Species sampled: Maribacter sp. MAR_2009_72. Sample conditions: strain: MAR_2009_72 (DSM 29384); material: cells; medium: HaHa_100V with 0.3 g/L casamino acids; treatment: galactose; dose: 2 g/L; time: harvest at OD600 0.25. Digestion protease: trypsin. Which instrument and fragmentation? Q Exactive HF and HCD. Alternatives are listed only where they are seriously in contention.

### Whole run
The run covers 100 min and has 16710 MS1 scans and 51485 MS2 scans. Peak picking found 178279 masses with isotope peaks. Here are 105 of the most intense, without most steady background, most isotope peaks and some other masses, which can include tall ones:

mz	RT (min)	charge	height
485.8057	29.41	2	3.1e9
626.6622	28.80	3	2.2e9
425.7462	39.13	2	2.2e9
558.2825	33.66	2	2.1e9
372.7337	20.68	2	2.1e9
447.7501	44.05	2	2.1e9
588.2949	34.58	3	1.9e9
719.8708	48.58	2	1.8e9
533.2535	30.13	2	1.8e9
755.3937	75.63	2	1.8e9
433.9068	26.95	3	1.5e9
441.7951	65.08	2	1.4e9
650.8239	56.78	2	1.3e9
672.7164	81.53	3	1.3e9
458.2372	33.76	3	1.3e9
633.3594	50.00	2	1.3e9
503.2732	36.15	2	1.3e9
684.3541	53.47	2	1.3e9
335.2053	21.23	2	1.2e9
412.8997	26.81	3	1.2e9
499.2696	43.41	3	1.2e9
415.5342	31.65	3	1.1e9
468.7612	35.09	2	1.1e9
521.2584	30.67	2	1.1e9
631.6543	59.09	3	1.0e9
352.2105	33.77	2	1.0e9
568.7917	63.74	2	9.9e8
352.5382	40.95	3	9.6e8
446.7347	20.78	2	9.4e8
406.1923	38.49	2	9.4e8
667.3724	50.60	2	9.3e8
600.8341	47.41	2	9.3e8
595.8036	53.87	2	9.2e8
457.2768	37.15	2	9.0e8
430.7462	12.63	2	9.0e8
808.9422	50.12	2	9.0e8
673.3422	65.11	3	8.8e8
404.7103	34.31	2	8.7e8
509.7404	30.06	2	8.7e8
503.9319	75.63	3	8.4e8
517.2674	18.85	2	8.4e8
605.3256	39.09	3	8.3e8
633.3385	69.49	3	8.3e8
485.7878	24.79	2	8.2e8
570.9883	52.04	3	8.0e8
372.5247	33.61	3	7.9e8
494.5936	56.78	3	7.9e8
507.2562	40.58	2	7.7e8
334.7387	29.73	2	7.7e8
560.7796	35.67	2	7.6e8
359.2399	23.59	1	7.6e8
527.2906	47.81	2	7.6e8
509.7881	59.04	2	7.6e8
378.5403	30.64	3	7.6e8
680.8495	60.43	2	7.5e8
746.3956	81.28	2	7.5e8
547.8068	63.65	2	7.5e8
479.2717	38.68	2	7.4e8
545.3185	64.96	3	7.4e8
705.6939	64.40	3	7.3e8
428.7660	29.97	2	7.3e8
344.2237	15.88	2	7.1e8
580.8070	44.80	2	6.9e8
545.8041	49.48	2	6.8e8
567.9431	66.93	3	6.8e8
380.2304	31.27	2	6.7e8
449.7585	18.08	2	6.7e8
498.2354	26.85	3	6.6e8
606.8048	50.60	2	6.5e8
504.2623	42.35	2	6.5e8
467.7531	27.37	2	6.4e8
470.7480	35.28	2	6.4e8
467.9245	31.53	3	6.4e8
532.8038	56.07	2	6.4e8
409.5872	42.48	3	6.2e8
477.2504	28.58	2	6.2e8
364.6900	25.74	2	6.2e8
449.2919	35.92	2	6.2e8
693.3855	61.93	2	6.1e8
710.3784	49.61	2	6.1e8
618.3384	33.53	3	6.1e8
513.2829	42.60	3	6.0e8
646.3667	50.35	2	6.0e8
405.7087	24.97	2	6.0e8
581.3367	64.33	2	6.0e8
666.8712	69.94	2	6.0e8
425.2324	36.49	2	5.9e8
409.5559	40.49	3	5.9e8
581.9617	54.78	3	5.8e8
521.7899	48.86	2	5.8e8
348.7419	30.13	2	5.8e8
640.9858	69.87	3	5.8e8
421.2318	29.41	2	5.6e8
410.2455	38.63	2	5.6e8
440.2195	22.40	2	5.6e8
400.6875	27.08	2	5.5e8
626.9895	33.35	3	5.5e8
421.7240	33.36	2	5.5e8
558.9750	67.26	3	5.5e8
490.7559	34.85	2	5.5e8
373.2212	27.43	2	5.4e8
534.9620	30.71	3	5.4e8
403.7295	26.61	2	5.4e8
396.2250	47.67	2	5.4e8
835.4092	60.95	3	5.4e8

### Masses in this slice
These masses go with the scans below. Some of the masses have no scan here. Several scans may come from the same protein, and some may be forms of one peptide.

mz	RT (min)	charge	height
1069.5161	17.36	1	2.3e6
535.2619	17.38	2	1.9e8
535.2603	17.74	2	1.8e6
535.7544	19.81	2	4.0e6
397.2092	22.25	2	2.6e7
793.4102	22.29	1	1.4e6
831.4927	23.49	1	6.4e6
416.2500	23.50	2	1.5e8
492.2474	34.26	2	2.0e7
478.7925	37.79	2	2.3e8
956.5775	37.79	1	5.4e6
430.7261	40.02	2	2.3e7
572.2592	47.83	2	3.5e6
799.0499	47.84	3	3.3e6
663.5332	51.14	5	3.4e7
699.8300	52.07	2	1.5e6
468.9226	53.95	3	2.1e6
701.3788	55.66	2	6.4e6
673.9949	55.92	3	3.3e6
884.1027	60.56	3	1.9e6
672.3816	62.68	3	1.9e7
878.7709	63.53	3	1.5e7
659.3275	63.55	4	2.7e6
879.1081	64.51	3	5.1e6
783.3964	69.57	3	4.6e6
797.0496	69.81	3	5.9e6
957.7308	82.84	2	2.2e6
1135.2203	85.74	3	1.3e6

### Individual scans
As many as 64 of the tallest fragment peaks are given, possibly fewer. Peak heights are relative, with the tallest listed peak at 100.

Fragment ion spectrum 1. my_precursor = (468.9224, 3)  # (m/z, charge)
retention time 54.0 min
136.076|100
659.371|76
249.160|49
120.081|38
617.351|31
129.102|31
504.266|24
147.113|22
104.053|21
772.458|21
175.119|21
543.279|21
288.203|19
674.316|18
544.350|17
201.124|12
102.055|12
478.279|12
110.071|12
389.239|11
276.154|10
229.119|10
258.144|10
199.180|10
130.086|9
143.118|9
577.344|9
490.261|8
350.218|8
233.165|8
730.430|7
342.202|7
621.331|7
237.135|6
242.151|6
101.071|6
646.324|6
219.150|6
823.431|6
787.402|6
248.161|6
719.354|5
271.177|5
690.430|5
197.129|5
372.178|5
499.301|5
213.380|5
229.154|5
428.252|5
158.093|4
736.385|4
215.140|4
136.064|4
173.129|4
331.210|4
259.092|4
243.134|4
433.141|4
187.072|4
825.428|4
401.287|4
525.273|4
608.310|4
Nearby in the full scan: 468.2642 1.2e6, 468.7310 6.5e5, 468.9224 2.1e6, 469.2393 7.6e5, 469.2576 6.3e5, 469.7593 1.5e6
Best hit: KIADDMLIDIEK selected as M+1 (0.99)
Annotation:
  617.351 y5
  129.102 y1-H2O
  504.266 y4
  147.113 y1
  104.053 Imm-M
  543.279 b5
  674.316 b6
  102.055 Imm-E
  389.239 y3
  276.154 y2
  258.144 y2-H2O
  130.086 y1-NH3
  730.430 y6
  342.202 int LID
  646.324 a6
  787.402 b7
  428.252 b4
  433.141 int ADDM
  525.273 b5-H2O

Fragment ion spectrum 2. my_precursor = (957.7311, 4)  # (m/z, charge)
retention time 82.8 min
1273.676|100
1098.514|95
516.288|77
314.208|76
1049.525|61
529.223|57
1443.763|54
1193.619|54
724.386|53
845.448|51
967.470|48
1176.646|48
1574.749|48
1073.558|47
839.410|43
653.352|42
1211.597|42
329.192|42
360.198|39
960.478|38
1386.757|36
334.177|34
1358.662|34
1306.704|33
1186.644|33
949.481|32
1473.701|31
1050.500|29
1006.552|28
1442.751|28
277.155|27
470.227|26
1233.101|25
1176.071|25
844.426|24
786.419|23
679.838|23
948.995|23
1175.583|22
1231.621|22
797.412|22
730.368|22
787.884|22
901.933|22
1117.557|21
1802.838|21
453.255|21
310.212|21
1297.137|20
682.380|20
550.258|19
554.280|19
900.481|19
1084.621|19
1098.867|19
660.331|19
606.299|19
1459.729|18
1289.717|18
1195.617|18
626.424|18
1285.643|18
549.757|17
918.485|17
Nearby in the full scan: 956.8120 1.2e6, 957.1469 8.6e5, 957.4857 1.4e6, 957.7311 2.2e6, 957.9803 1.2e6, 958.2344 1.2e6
Best hit: SILYGFPIVEDKN(deam)GTYIIDITDFLMQDAHGVANR selected as M+1 (0.90)
Annotation:
  1098.514 y10
  516.288 y5
  314.208 b3
  1049.525 y28³⁺
  724.386 y7
  967.470 y9
  1574.749 y14
  839.410 y8
  653.352 y6
  1211.597 y11
  360.198 y3
  334.177 int LYG
  1358.662 y12
  949.481 y17-H2O²⁺
  1473.701 y13
  277.155 int LY
  1233.101 y22²⁺
  844.426 y15²⁺
  679.838 y12²⁺
  1175.583 y21²⁺
  730.368 b13-H2O²⁺
  787.884 y14²⁺
  901.933 y16²⁺
  1117.557 y30³⁺
  1802.838 y16
  310.212 int PIV
  1297.137 y23²⁺
  682.380 int PIVEDK
  550.258 y10²⁺ 13C
  554.280 int PIVED
  606.299 y11²⁺
  1459.729 b13-H2O
  549.757 y10²⁺

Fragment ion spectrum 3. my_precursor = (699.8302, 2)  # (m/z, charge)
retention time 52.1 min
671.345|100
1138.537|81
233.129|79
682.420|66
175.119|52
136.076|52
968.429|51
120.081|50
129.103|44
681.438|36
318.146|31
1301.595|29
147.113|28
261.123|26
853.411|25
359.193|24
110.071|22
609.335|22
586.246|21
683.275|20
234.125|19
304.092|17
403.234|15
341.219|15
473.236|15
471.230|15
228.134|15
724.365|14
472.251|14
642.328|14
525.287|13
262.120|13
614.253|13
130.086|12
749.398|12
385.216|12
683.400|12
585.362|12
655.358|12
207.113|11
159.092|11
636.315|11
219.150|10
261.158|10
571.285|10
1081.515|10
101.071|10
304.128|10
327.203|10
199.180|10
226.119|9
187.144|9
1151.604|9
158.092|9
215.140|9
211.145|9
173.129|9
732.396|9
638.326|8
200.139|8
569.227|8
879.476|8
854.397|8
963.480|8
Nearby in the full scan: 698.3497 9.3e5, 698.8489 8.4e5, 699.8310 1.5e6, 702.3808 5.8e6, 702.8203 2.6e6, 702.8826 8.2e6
Best hit: PYGLDEDYSIAR (0.99)
Annotation:
  1138.537 y10
  233.129 a2
  175.119 y1
  136.076 Imm-Y
  968.429 y8
  318.146 b3
  1301.595 y11
  261.123 b2
  853.411 y7
  609.335 y5
  724.365 y6
  1081.515 y9
  158.092 y1-NH3

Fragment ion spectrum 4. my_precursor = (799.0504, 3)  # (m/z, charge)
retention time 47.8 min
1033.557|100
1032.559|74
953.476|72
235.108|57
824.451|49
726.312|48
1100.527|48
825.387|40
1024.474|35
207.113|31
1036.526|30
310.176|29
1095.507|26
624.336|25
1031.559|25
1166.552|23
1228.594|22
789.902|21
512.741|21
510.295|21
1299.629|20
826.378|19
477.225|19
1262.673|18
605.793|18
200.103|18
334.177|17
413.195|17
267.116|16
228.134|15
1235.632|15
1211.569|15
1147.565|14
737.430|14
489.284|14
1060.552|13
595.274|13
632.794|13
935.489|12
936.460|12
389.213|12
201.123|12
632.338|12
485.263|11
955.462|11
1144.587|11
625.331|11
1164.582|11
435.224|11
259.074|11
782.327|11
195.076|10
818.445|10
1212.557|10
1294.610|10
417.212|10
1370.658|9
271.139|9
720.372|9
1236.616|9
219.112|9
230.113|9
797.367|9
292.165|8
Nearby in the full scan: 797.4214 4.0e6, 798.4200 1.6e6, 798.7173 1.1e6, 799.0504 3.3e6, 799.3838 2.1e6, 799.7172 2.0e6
Best hit: unidentified

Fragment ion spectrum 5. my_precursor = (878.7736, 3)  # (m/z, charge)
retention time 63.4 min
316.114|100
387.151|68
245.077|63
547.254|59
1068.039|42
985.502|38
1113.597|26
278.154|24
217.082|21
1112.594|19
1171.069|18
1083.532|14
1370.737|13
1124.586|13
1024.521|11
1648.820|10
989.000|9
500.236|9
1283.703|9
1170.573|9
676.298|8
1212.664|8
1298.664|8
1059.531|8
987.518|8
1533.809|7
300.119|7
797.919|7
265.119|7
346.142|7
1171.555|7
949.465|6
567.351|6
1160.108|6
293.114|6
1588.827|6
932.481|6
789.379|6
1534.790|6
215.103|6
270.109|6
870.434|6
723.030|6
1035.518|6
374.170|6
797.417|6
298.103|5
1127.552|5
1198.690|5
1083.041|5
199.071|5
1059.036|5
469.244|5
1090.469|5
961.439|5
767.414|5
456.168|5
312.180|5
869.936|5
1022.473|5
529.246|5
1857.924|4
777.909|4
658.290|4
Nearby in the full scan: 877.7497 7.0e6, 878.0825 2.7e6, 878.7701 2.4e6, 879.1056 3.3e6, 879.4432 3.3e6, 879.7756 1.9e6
Best hit: DEAAISANTLDYSAVKPVLEPGDMK (0.99)
Annotation:
  316.114 b3
  387.151 b4
  245.077 b2
  547.254 y5
  1068.039 y20²⁺
  985.502 y9
  1113.597 y10
  278.154 y2
  217.082 a2
  1171.069 b23-NH3²⁺ 13C
  1370.737 y13
  1124.586 y21²⁺
  1024.521 y19²⁺
  1648.820 y15
  989.000 y18²⁺
  500.236 b5
  1283.703 y12
  1170.573 b23-NH3²⁺
  676.298 y6
  1212.664 y11
  1059.531 y20-NH3²⁺
  1533.809 y14
  1160.108 y22²⁺
  789.379 y7
  270.109 int PGD
  870.434 y8-H2O
  1035.518 b20-H2O²⁺
  374.170 int SANT
  797.417 y23³⁺
  298.103 b3-H2O
  1059.036 y20-H2O²⁺
  529.246 y5-H2O
  658.290 y6-H2O

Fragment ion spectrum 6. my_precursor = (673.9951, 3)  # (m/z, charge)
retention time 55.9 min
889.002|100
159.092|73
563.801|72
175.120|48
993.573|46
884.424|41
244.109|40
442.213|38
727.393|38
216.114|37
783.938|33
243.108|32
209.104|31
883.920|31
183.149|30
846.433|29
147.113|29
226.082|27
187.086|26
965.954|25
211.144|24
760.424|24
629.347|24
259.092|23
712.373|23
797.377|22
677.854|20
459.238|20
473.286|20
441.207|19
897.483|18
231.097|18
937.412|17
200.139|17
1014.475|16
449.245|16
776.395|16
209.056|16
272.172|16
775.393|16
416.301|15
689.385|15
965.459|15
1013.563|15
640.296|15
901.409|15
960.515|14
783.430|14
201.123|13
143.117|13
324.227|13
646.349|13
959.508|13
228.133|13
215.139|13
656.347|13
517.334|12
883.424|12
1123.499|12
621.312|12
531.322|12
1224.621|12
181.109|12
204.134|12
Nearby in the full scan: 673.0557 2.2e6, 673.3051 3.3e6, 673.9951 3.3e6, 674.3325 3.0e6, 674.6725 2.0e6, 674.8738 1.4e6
Best hit: HAQWADEVWHAGDIGSLK (0.90)
Annotation:
  159.092 Imm-W
  209.104 b2
  147.113 y1
  760.424 y8
  897.483 y9
  937.412 b8
  449.245 y9²⁺
  689.385 y7
  656.347 y12²⁺
  517.334 y5
  1123.499 b9
  181.109 a2

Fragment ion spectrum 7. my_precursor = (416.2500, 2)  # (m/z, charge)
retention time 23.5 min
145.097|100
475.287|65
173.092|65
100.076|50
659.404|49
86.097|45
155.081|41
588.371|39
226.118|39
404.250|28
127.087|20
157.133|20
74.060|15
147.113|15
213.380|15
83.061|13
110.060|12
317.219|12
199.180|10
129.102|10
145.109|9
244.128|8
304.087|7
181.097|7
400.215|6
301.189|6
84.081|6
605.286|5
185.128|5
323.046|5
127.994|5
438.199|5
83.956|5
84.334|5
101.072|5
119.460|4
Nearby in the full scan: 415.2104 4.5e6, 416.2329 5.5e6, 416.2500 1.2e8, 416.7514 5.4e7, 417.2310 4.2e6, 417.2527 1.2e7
Best hit: ATALASGLK (0.99)
Annotation:
  145.097 a2
  475.287 y5
  173.092 b2
  659.404 y7
  86.097 Imm-L/I
  155.081 b2-H2O
  588.371 y6
  226.118 b3-H2O
  404.250 y4
  157.133 int AL-CO
  74.060 Imm-T
  147.113 y1
  317.219 y3
  129.102 y1-H2O
  244.128 b3
  84.081 Imm-K-NH3
  185.128 int AL

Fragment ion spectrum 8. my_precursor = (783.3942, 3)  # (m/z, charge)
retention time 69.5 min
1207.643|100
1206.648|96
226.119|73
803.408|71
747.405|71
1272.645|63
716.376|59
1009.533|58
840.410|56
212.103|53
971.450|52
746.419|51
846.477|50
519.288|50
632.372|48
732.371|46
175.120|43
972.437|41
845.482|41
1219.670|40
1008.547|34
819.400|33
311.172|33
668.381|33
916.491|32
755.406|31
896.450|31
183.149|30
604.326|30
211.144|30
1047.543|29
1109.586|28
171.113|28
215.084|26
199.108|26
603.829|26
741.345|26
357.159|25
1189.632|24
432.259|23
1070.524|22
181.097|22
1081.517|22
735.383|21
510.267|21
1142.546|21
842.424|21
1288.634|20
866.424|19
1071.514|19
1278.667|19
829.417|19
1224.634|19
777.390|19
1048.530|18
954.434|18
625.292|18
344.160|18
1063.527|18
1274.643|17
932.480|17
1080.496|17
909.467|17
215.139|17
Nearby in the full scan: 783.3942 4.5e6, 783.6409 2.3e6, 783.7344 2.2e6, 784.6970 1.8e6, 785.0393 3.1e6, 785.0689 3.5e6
Best hit: not identified

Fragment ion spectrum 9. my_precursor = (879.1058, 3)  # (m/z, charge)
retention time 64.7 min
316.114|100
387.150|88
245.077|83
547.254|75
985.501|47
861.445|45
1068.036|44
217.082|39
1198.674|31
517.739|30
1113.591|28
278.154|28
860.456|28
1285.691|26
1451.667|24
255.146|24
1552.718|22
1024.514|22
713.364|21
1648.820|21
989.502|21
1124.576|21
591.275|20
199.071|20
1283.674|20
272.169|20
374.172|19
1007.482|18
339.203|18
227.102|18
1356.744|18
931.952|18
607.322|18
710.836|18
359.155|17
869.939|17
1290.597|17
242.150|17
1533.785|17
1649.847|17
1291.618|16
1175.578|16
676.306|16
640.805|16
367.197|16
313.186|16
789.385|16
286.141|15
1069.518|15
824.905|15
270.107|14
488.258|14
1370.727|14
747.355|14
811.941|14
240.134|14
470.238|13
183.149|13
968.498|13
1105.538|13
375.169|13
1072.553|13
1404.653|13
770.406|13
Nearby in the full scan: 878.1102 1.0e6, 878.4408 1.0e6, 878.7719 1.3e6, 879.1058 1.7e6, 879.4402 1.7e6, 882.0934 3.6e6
Best hit: DEAAISANTLDYSAVKPVLEPGDMK selected as M+1 (0.99)
Annotation:
  316.114 b3
  387.150 b4
  245.077 b2
  547.254 y5
  985.501 y9
  1068.036 y20²⁺
  217.082 a2
  1113.591 y10
  278.154 y2
  1024.514 y19²⁺
  1648.820 y15
  1124.576 y21²⁺
  227.102 int EP
  359.155 a4
  1533.785 y14
  676.306 y6
  789.385 y7
  824.905 y15²⁺
  270.107 int PGD
  1370.727 y13
  375.169 y3-H2O
  1404.653 b14-H2O

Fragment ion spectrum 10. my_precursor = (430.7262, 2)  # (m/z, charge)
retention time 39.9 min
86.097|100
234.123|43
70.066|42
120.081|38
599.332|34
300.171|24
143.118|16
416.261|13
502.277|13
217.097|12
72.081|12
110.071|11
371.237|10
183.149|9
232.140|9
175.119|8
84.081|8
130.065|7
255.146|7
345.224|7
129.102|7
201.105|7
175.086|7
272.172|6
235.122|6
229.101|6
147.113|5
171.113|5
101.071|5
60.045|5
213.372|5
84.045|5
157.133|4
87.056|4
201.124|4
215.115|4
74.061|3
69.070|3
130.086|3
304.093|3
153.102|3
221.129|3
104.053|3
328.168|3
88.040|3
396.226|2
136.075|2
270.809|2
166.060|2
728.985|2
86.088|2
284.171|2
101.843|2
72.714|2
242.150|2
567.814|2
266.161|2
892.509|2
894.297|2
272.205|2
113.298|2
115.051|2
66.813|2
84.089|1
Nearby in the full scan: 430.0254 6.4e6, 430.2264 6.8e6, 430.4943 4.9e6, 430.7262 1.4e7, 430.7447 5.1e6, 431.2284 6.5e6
Best hit: NFPMVPR (0.98)
Protein: 3-deoxy-alpha-D-manno-octulosonate 8-oxidase (SAMN05192540_0037, A0A1H4J0C9, Maribacter dokdonensis)
Annotation:
  234.123 a2
  70.066 Imm-P
  120.081 Imm-F
  599.332 y5
  300.171 y5²⁺
  502.277 y4
  72.081 Imm-V
  371.237 y3
  175.119 y1
  255.146 y2-NH3
  201.105 int PM-CO
  272.172 y2
  229.101 int PM
  87.056 a1
  104.053 Imm-M
  328.168 int PMV

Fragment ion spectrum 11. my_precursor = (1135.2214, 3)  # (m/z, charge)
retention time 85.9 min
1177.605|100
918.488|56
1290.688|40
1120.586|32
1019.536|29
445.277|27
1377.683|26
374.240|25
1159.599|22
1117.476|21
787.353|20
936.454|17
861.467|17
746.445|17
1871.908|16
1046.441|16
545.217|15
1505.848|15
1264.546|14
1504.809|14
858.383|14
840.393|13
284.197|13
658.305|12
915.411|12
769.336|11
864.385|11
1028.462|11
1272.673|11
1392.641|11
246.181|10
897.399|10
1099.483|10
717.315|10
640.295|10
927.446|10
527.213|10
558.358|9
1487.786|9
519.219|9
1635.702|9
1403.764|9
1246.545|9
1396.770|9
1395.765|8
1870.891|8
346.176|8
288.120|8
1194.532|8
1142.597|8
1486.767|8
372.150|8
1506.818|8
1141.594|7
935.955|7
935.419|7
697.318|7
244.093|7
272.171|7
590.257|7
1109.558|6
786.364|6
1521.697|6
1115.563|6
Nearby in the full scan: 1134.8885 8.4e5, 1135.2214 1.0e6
Best hit: unidentified

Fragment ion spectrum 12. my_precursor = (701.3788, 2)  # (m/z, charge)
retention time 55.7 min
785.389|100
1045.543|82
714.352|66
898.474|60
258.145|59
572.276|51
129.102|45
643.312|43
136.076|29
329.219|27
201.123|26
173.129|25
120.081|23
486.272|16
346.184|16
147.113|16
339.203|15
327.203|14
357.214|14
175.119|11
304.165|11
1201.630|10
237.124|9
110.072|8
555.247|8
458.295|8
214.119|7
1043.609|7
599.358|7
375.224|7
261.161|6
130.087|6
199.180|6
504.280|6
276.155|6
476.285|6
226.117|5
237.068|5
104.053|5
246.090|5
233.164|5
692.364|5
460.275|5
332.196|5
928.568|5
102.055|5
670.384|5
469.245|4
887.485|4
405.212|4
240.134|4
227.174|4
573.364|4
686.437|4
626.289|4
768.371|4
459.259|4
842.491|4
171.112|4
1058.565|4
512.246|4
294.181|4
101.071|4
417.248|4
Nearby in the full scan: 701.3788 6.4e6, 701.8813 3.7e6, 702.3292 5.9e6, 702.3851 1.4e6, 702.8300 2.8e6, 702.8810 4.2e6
Best hit: SLGVFLAAAPEGNR (0.99)
Annotation:
  785.389 y8
  1045.543 y10
  714.352 y7
  898.474 y9
  258.145 b3
  572.276 y5
  643.312 y6
  329.219 a4
  201.123 b2
  173.129 a2
  120.081 Imm-F
  486.272 b5-H2O
  346.184 y3
  339.203 b4-H2O
  327.203 int LAAA
  357.214 b4
  175.119 y1
  304.165 int GVF
  1201.630 y12
  555.247 y5-NH3
  214.119 int AAA
  599.358 b6-H2O
  261.161 int FL
  504.280 b5
  476.285 a5
  233.164 int FL-CO
  332.196 int FLA
  102.055 Imm-E
  240.134 b3-H2O
  626.289 y6-NH3
  768.371 y8-NH3
  171.112 int LG
  417.248 int LGVF

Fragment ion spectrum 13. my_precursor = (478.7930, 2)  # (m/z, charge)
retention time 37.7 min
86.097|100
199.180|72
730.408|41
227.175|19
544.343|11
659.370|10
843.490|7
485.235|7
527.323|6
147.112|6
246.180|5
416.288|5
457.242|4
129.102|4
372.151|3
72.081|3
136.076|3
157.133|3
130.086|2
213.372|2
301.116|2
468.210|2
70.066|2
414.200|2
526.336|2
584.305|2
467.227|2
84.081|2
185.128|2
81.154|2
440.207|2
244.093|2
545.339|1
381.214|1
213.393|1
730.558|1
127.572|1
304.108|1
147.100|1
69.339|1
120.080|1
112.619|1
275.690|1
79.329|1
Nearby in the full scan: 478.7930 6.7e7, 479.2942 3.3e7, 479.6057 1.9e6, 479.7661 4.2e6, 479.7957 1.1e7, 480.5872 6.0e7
Best hit: LLADQGLVK (0.99)
Annotation:
  86.097 Imm-L/I
  199.180 a2
  730.408 y7
  227.175 b2
  544.343 y5
  659.370 y6
  843.490 y8
  527.323 y5-NH3
  147.112 y1
  246.180 y2
  416.288 y4
  129.102 y1-H2O
  372.151 int ADQG
  72.081 Imm-V
  157.133 int LA-CO
  130.086 y1-NH3
  301.116 int DQG
  414.200 int DQGL
  84.081 Imm-K-NH3
  185.128 int LA
  244.093 int DQ

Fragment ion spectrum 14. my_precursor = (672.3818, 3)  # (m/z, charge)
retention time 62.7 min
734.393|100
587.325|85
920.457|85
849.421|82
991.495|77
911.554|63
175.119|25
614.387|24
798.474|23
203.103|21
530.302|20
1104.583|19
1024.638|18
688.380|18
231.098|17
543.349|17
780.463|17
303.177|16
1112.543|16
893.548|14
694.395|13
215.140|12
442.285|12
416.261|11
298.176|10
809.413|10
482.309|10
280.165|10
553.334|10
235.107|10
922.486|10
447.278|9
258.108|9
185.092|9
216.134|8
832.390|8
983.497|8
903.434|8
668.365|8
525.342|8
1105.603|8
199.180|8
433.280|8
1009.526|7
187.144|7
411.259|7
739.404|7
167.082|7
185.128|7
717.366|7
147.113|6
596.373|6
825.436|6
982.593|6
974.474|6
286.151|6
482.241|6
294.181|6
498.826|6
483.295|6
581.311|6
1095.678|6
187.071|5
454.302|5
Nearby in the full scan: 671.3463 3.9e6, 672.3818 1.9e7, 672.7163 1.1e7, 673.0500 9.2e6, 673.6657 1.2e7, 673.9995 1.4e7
Best hit: SKTLIAPSLLAADFGNLQR (0.99)
Annotation:
  734.393 y6
  587.325 y5
  920.457 y8
  849.421 y7
  991.495 y9
  911.554 b9
  175.119 y1
  614.387 b6
  798.474 b8
  530.302 y4
  1104.583 y10
  1024.638 b10
  543.349 b5
  780.463 b8-H2O
  303.177 y2
  893.548 b9-H2O
  215.140 int TL
  416.261 y3
  298.176 int PSL
  280.165 int PSL-H2O
  553.334 int PSLLAA
  447.278 b9-H2O²⁺
  258.108 int AAD
  185.092 int PS
  216.134 b2
  832.390 y7-NH3
  903.434 y8-NH3
  525.342 b5-H2O
  187.144 int TL-CO
  411.259 int PSLL
  167.082 int PS-H2O
  185.128 int IA
  717.366 y6-NH3
  596.373 b6-H2O
  974.474 y9-NH3
  286.151 y2-NH3
  1095.678 b11
  187.071 int AD

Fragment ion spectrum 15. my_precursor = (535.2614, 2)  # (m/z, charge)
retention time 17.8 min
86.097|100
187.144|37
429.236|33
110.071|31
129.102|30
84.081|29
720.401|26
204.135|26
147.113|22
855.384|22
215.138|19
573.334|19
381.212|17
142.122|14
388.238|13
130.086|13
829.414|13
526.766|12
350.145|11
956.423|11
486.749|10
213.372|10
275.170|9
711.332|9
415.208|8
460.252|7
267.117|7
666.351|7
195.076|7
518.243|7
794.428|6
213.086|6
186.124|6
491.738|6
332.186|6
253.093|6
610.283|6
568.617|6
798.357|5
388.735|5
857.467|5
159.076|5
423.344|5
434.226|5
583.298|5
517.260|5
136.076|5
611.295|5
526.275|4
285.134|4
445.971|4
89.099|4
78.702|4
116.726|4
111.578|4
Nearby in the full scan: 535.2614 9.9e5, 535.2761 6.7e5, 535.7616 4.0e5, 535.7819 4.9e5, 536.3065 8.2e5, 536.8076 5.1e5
Best hit: ITGSTNDYAK (0.99)
Annotation:
  86.097 Imm-L/I
  187.144 a2
  129.102 y1-H2O
  84.081 Imm-K-NH3
  147.113 y1
  855.384 y8
  215.138 b2
  381.212 y3
  130.086 y1-NH3
  956.423 y9
  711.332 y6
  610.283 y5
  798.357 y7
  136.076 Imm-Y

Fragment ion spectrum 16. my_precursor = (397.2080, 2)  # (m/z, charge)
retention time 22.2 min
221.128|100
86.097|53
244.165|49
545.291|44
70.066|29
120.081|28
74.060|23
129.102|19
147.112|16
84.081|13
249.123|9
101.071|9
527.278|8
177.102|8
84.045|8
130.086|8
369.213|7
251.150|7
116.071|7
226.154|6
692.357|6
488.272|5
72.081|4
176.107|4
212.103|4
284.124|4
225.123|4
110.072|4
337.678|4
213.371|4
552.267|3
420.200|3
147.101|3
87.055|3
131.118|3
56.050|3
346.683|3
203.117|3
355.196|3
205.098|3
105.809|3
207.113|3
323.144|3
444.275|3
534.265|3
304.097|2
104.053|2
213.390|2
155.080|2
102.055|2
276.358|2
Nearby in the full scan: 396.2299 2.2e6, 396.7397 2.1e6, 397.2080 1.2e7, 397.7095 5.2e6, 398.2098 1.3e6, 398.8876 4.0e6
Best hit: TFSDVPK (0.95)
Protein: Glycosyl hydrolase family 43 (CJ263_05475, A0A223VB30, Maribacter cobaltidurans)
Annotation:
  221.128 a2
  244.165 y2
  545.291 y5
  70.066 Imm-P
  120.081 Imm-F
  74.060 a1
  129.102 y1-H2O
  147.112 y1
  84.081 Imm-K-NH3
  249.123 b2
  527.278 y5-H2O
  130.086 y1-NH3
  226.154 y2-H2O
  692.357 y6
  72.081 Imm-V
  337.678 y6-H2O²⁺
  346.683 y6²⁺

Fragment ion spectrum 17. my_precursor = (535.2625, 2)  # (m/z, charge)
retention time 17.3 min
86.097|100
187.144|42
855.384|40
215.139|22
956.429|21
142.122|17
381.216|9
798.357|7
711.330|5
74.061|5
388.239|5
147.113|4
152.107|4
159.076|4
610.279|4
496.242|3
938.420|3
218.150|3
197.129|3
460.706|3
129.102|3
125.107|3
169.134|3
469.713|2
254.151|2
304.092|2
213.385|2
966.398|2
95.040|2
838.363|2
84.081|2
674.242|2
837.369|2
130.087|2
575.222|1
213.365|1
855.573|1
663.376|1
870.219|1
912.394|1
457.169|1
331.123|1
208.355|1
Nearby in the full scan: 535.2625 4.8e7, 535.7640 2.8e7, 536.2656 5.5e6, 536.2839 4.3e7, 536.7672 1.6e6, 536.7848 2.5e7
The same precursor as scan 15. The peaks in common include scan 15's b2, y1, y3, y5, y6, y7, y8 and y9.
Best hit: ITGSTNDYAK (0.99)
Annotation:
  86.097 Imm-L/I
  187.144 a2
  855.384 y8
  215.139 b2
  956.429 y9
  381.216 y3
  798.357 y7
  711.330 y6
  74.061 Imm-T
  147.113 y1
  159.076 int TG
  610.279 y5
  496.242 y4
  938.420 y9-H2O
  218.150 y2
  197.129 b2-H2O
  129.102 y1-H2O
  469.713 y9-H2O²⁺
  254.151 b3-H2O
  838.363 y8-NH3
  84.081 Imm-K-NH3
  837.369 y8-H2O
  130.087 y1-NH3
  331.123 int TND

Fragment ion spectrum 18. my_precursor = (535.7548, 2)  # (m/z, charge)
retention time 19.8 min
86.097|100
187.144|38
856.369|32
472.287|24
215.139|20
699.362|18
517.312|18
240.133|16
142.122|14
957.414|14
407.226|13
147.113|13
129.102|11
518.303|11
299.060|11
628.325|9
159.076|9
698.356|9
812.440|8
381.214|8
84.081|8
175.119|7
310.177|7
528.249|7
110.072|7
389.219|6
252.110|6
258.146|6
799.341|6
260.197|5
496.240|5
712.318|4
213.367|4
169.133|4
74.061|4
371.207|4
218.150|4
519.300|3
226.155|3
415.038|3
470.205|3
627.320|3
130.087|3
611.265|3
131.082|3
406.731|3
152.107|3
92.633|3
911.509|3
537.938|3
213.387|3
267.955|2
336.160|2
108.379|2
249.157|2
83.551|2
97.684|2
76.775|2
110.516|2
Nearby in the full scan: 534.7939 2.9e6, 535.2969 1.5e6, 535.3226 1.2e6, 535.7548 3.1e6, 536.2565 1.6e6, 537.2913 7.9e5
Against scan 17, the neutral mass is about 0.98 Da heavier. The peaks in common include scan 17's b2, y1, y2, y3 and y4. Moved by the same mass: that scan's y5 to 611.265, y6 to 712.318, y7 to 799.341, y8 to 856.369, y9 to 957.414.
Best hit: ITGSTN(deam)DYAK (0.99)
Annotation:
  86.097 Imm-L/I
  187.144 a2
  856.369 y8
  215.139 b2
  957.414 y9
  147.113 y1
  129.102 y1-H2O
  159.076 int TG
  381.214 y3
  84.081 Imm-K-NH3
  799.341 y7
  496.240 y4
  712.318 y6
  74.061 Imm-T
  218.150 y2
  470.205 y9-H2O²⁺
  130.087 y1-NH3
  611.265 y5
  131.082 int TG-CO

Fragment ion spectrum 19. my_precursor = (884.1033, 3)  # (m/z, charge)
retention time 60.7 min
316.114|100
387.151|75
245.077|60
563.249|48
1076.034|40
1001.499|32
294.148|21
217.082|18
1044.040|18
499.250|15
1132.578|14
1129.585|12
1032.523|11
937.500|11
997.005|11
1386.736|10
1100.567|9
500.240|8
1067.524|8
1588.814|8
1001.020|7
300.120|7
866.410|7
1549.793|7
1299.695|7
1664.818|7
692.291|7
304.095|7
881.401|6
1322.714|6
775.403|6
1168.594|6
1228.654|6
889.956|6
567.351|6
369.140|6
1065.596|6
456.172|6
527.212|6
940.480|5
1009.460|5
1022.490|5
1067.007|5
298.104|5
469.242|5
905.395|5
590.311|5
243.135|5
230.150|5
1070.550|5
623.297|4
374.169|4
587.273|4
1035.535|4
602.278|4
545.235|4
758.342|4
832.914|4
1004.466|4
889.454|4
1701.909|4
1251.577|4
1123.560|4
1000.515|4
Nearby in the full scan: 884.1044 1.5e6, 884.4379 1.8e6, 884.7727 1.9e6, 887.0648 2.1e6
Against scan 5, the neutral mass is about 15.99 Da heavier. Recurring here: that scan's b2, b3, b4 and b5. Shifted by that mass: that scan's y2 to 294.148, y5 to 563.249, y6 to 692.291, y9 to 1001.499, y10 to 1129.585.
Best hit: DEAAISANTLDYSAVKPVLEPGDM(ox)K (0.99)
Annotation:
  316.114 b3
  387.151 b4
  245.077 b2
  563.249 y5
  1076.034 y20²⁺
  1001.499 y9
  294.148 y2
  217.082 a2
  1044.040 y20-CH4SO²⁺
  499.250 y5-CH4SO
  1132.578 y21²⁺
  1129.585 y10
  1032.523 y19²⁺
  937.500 y9-CH4SO
  997.005 y18²⁺
  1386.736 y13
  500.240 b5
  1067.524 y20-NH3²⁺
  1001.020 y19-CH4SO²⁺ 13C
  1549.793 y14
  1299.695 y12
  1664.818 y15
  692.291 y6
  775.403 y14²⁺
  1228.654 y11
  889.956 y16²⁺ 13C
  369.140 b4-H2O
  1065.596 y10-CH4SO
  298.104 b3-H2O
  243.135 int LE
  230.150 y2-CH4SO
  374.169 int SANT
  587.273 b6
  1035.535 b20-H2O²⁺
  545.235 y5-H2O
  832.914 y15²⁺
  889.454 y16²⁺
  1123.560 y21-H2O²⁺
  1000.515 y19-CH4SO²⁺

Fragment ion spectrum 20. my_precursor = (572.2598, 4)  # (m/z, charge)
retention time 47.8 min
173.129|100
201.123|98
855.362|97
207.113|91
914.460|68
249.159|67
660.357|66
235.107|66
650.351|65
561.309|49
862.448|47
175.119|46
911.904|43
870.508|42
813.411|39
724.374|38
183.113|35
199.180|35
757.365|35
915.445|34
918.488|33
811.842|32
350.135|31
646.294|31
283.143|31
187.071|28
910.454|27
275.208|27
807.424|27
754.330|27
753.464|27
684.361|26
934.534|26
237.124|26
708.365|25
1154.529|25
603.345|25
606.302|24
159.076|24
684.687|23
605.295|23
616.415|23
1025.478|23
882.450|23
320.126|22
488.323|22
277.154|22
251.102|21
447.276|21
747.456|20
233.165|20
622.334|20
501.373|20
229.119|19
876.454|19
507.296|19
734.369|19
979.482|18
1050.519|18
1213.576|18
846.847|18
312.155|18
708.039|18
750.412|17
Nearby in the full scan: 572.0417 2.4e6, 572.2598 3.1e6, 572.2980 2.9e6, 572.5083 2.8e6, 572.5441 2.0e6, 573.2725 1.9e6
Best hit: ADYLLSDSEHEDWYNSGKR selected as M+1 (0.99)
Annotation:
  855.362 y14²⁺
  561.309 y5
  175.119 y1
  911.904 y15²⁺
  724.374 y6
  811.842 y13²⁺
  350.135 b3
  646.294 y10²⁺
  187.071 b2
  910.454 y7
  754.330 y12²⁺
  1154.529 y9
  159.076 a2
  1025.478 y8
  846.847 y14-NH3²⁺

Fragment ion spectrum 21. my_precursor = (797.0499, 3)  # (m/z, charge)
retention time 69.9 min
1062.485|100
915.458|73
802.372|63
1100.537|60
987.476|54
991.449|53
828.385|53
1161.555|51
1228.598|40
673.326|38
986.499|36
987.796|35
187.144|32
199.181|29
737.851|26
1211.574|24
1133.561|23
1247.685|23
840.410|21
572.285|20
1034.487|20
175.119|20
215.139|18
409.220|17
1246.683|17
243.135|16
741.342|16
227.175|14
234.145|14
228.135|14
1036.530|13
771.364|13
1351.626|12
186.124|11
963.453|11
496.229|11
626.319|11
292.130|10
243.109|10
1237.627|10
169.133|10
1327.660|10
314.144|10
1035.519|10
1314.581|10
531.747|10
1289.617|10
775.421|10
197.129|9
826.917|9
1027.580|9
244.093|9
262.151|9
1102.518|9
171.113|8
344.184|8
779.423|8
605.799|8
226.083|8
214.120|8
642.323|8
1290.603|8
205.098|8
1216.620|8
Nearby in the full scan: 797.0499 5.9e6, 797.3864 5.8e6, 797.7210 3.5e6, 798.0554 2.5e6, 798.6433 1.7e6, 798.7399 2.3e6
Best hit: RLEENEGYAVQNALETYFSR (0.99)
Annotation:
  1062.485 b9
  915.458 y7
  802.372 y6
  1100.537 y9
  991.449 b8
  828.385 b7
  1161.555 b10
  1228.598 y10
  673.326 y5
  986.499 y8
  737.851 b13²⁺
  1211.574 y10-NH3
  1133.561 a10
  572.285 y4
  1034.487 a9
  175.119 y1
  215.139 int LE-CO
  409.220 y3
  243.135 int LE
  228.135 int VQ
  771.364 b6
  963.453 a8
  496.229 b8²⁺
  292.130 int GYA
  243.109 int QN
  1327.660 y11
  314.144 int QNA
  531.747 b9²⁺
  1289.617 b11
  244.093 int EN
  262.151 y2
  171.113 int AV
  344.184 int LET
  605.799 y10-H2O²⁺
  226.083 int EN-H2O
  642.323 b5

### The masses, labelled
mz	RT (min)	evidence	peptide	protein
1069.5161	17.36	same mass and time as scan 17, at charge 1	ITGSTNDYAK	-
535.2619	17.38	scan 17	ITGSTNDYAK	-
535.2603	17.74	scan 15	ITGSTNDYAK	-
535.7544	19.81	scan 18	ITGSTN(deam)DYAK	-
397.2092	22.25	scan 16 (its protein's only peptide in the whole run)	TFSDVPK	Glycosyl hydrolase family 43 (A0A223VB30) (rests on one peptide)
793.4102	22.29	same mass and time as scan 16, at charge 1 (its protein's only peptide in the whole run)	TFSDVPK	Glycosyl hydrolase family 43 (A0A223VB30) (rests on one peptide)
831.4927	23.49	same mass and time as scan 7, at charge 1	ATALASGLK	-
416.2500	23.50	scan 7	ATALASGLK	-
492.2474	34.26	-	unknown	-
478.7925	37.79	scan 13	LLADQGLVK	-
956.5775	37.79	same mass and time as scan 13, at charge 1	LLADQGLVK	-
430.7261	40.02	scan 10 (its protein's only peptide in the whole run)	NFPMVPR	3-deoxy-alpha-D-manno-octulosonate 8-oxidase (A0A1H4J0C9) (rests on one peptide)
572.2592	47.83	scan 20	ADYLLSDSEHEDWYNSGKR selected as M+1	-
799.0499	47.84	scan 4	unknown	-
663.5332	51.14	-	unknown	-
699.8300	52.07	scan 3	PYGLDEDYSIAR	-
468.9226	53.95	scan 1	KIADDMLIDIEK selected as M+1	-
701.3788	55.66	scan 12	SLGVFLAAAPEGNR	-
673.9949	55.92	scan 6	HAQWADEVWHAGDIGSLK	-
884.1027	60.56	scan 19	DEAAISANTLDYSAVKPVLEPGDM(ox)K	-
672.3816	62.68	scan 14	SKTLIAPSLLAADFGNLQR	-
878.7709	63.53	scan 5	DEAAISANTLDYSAVKPVLEPGDMK	-
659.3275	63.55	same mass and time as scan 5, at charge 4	DEAAISANTLDYSAVKPVLEPGDMK	-
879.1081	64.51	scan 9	DEAAISANTLDYSAVKPVLEPGDMK selected as M+1	-
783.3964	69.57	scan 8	unknown	-
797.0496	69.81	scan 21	RLEENEGYAVQNALETYFSR	-
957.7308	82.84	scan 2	SILYGFPIVEDKN(deam)GTYIIDITDFLMQDAHGVANR selected as M+1	-
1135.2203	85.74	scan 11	unknown	-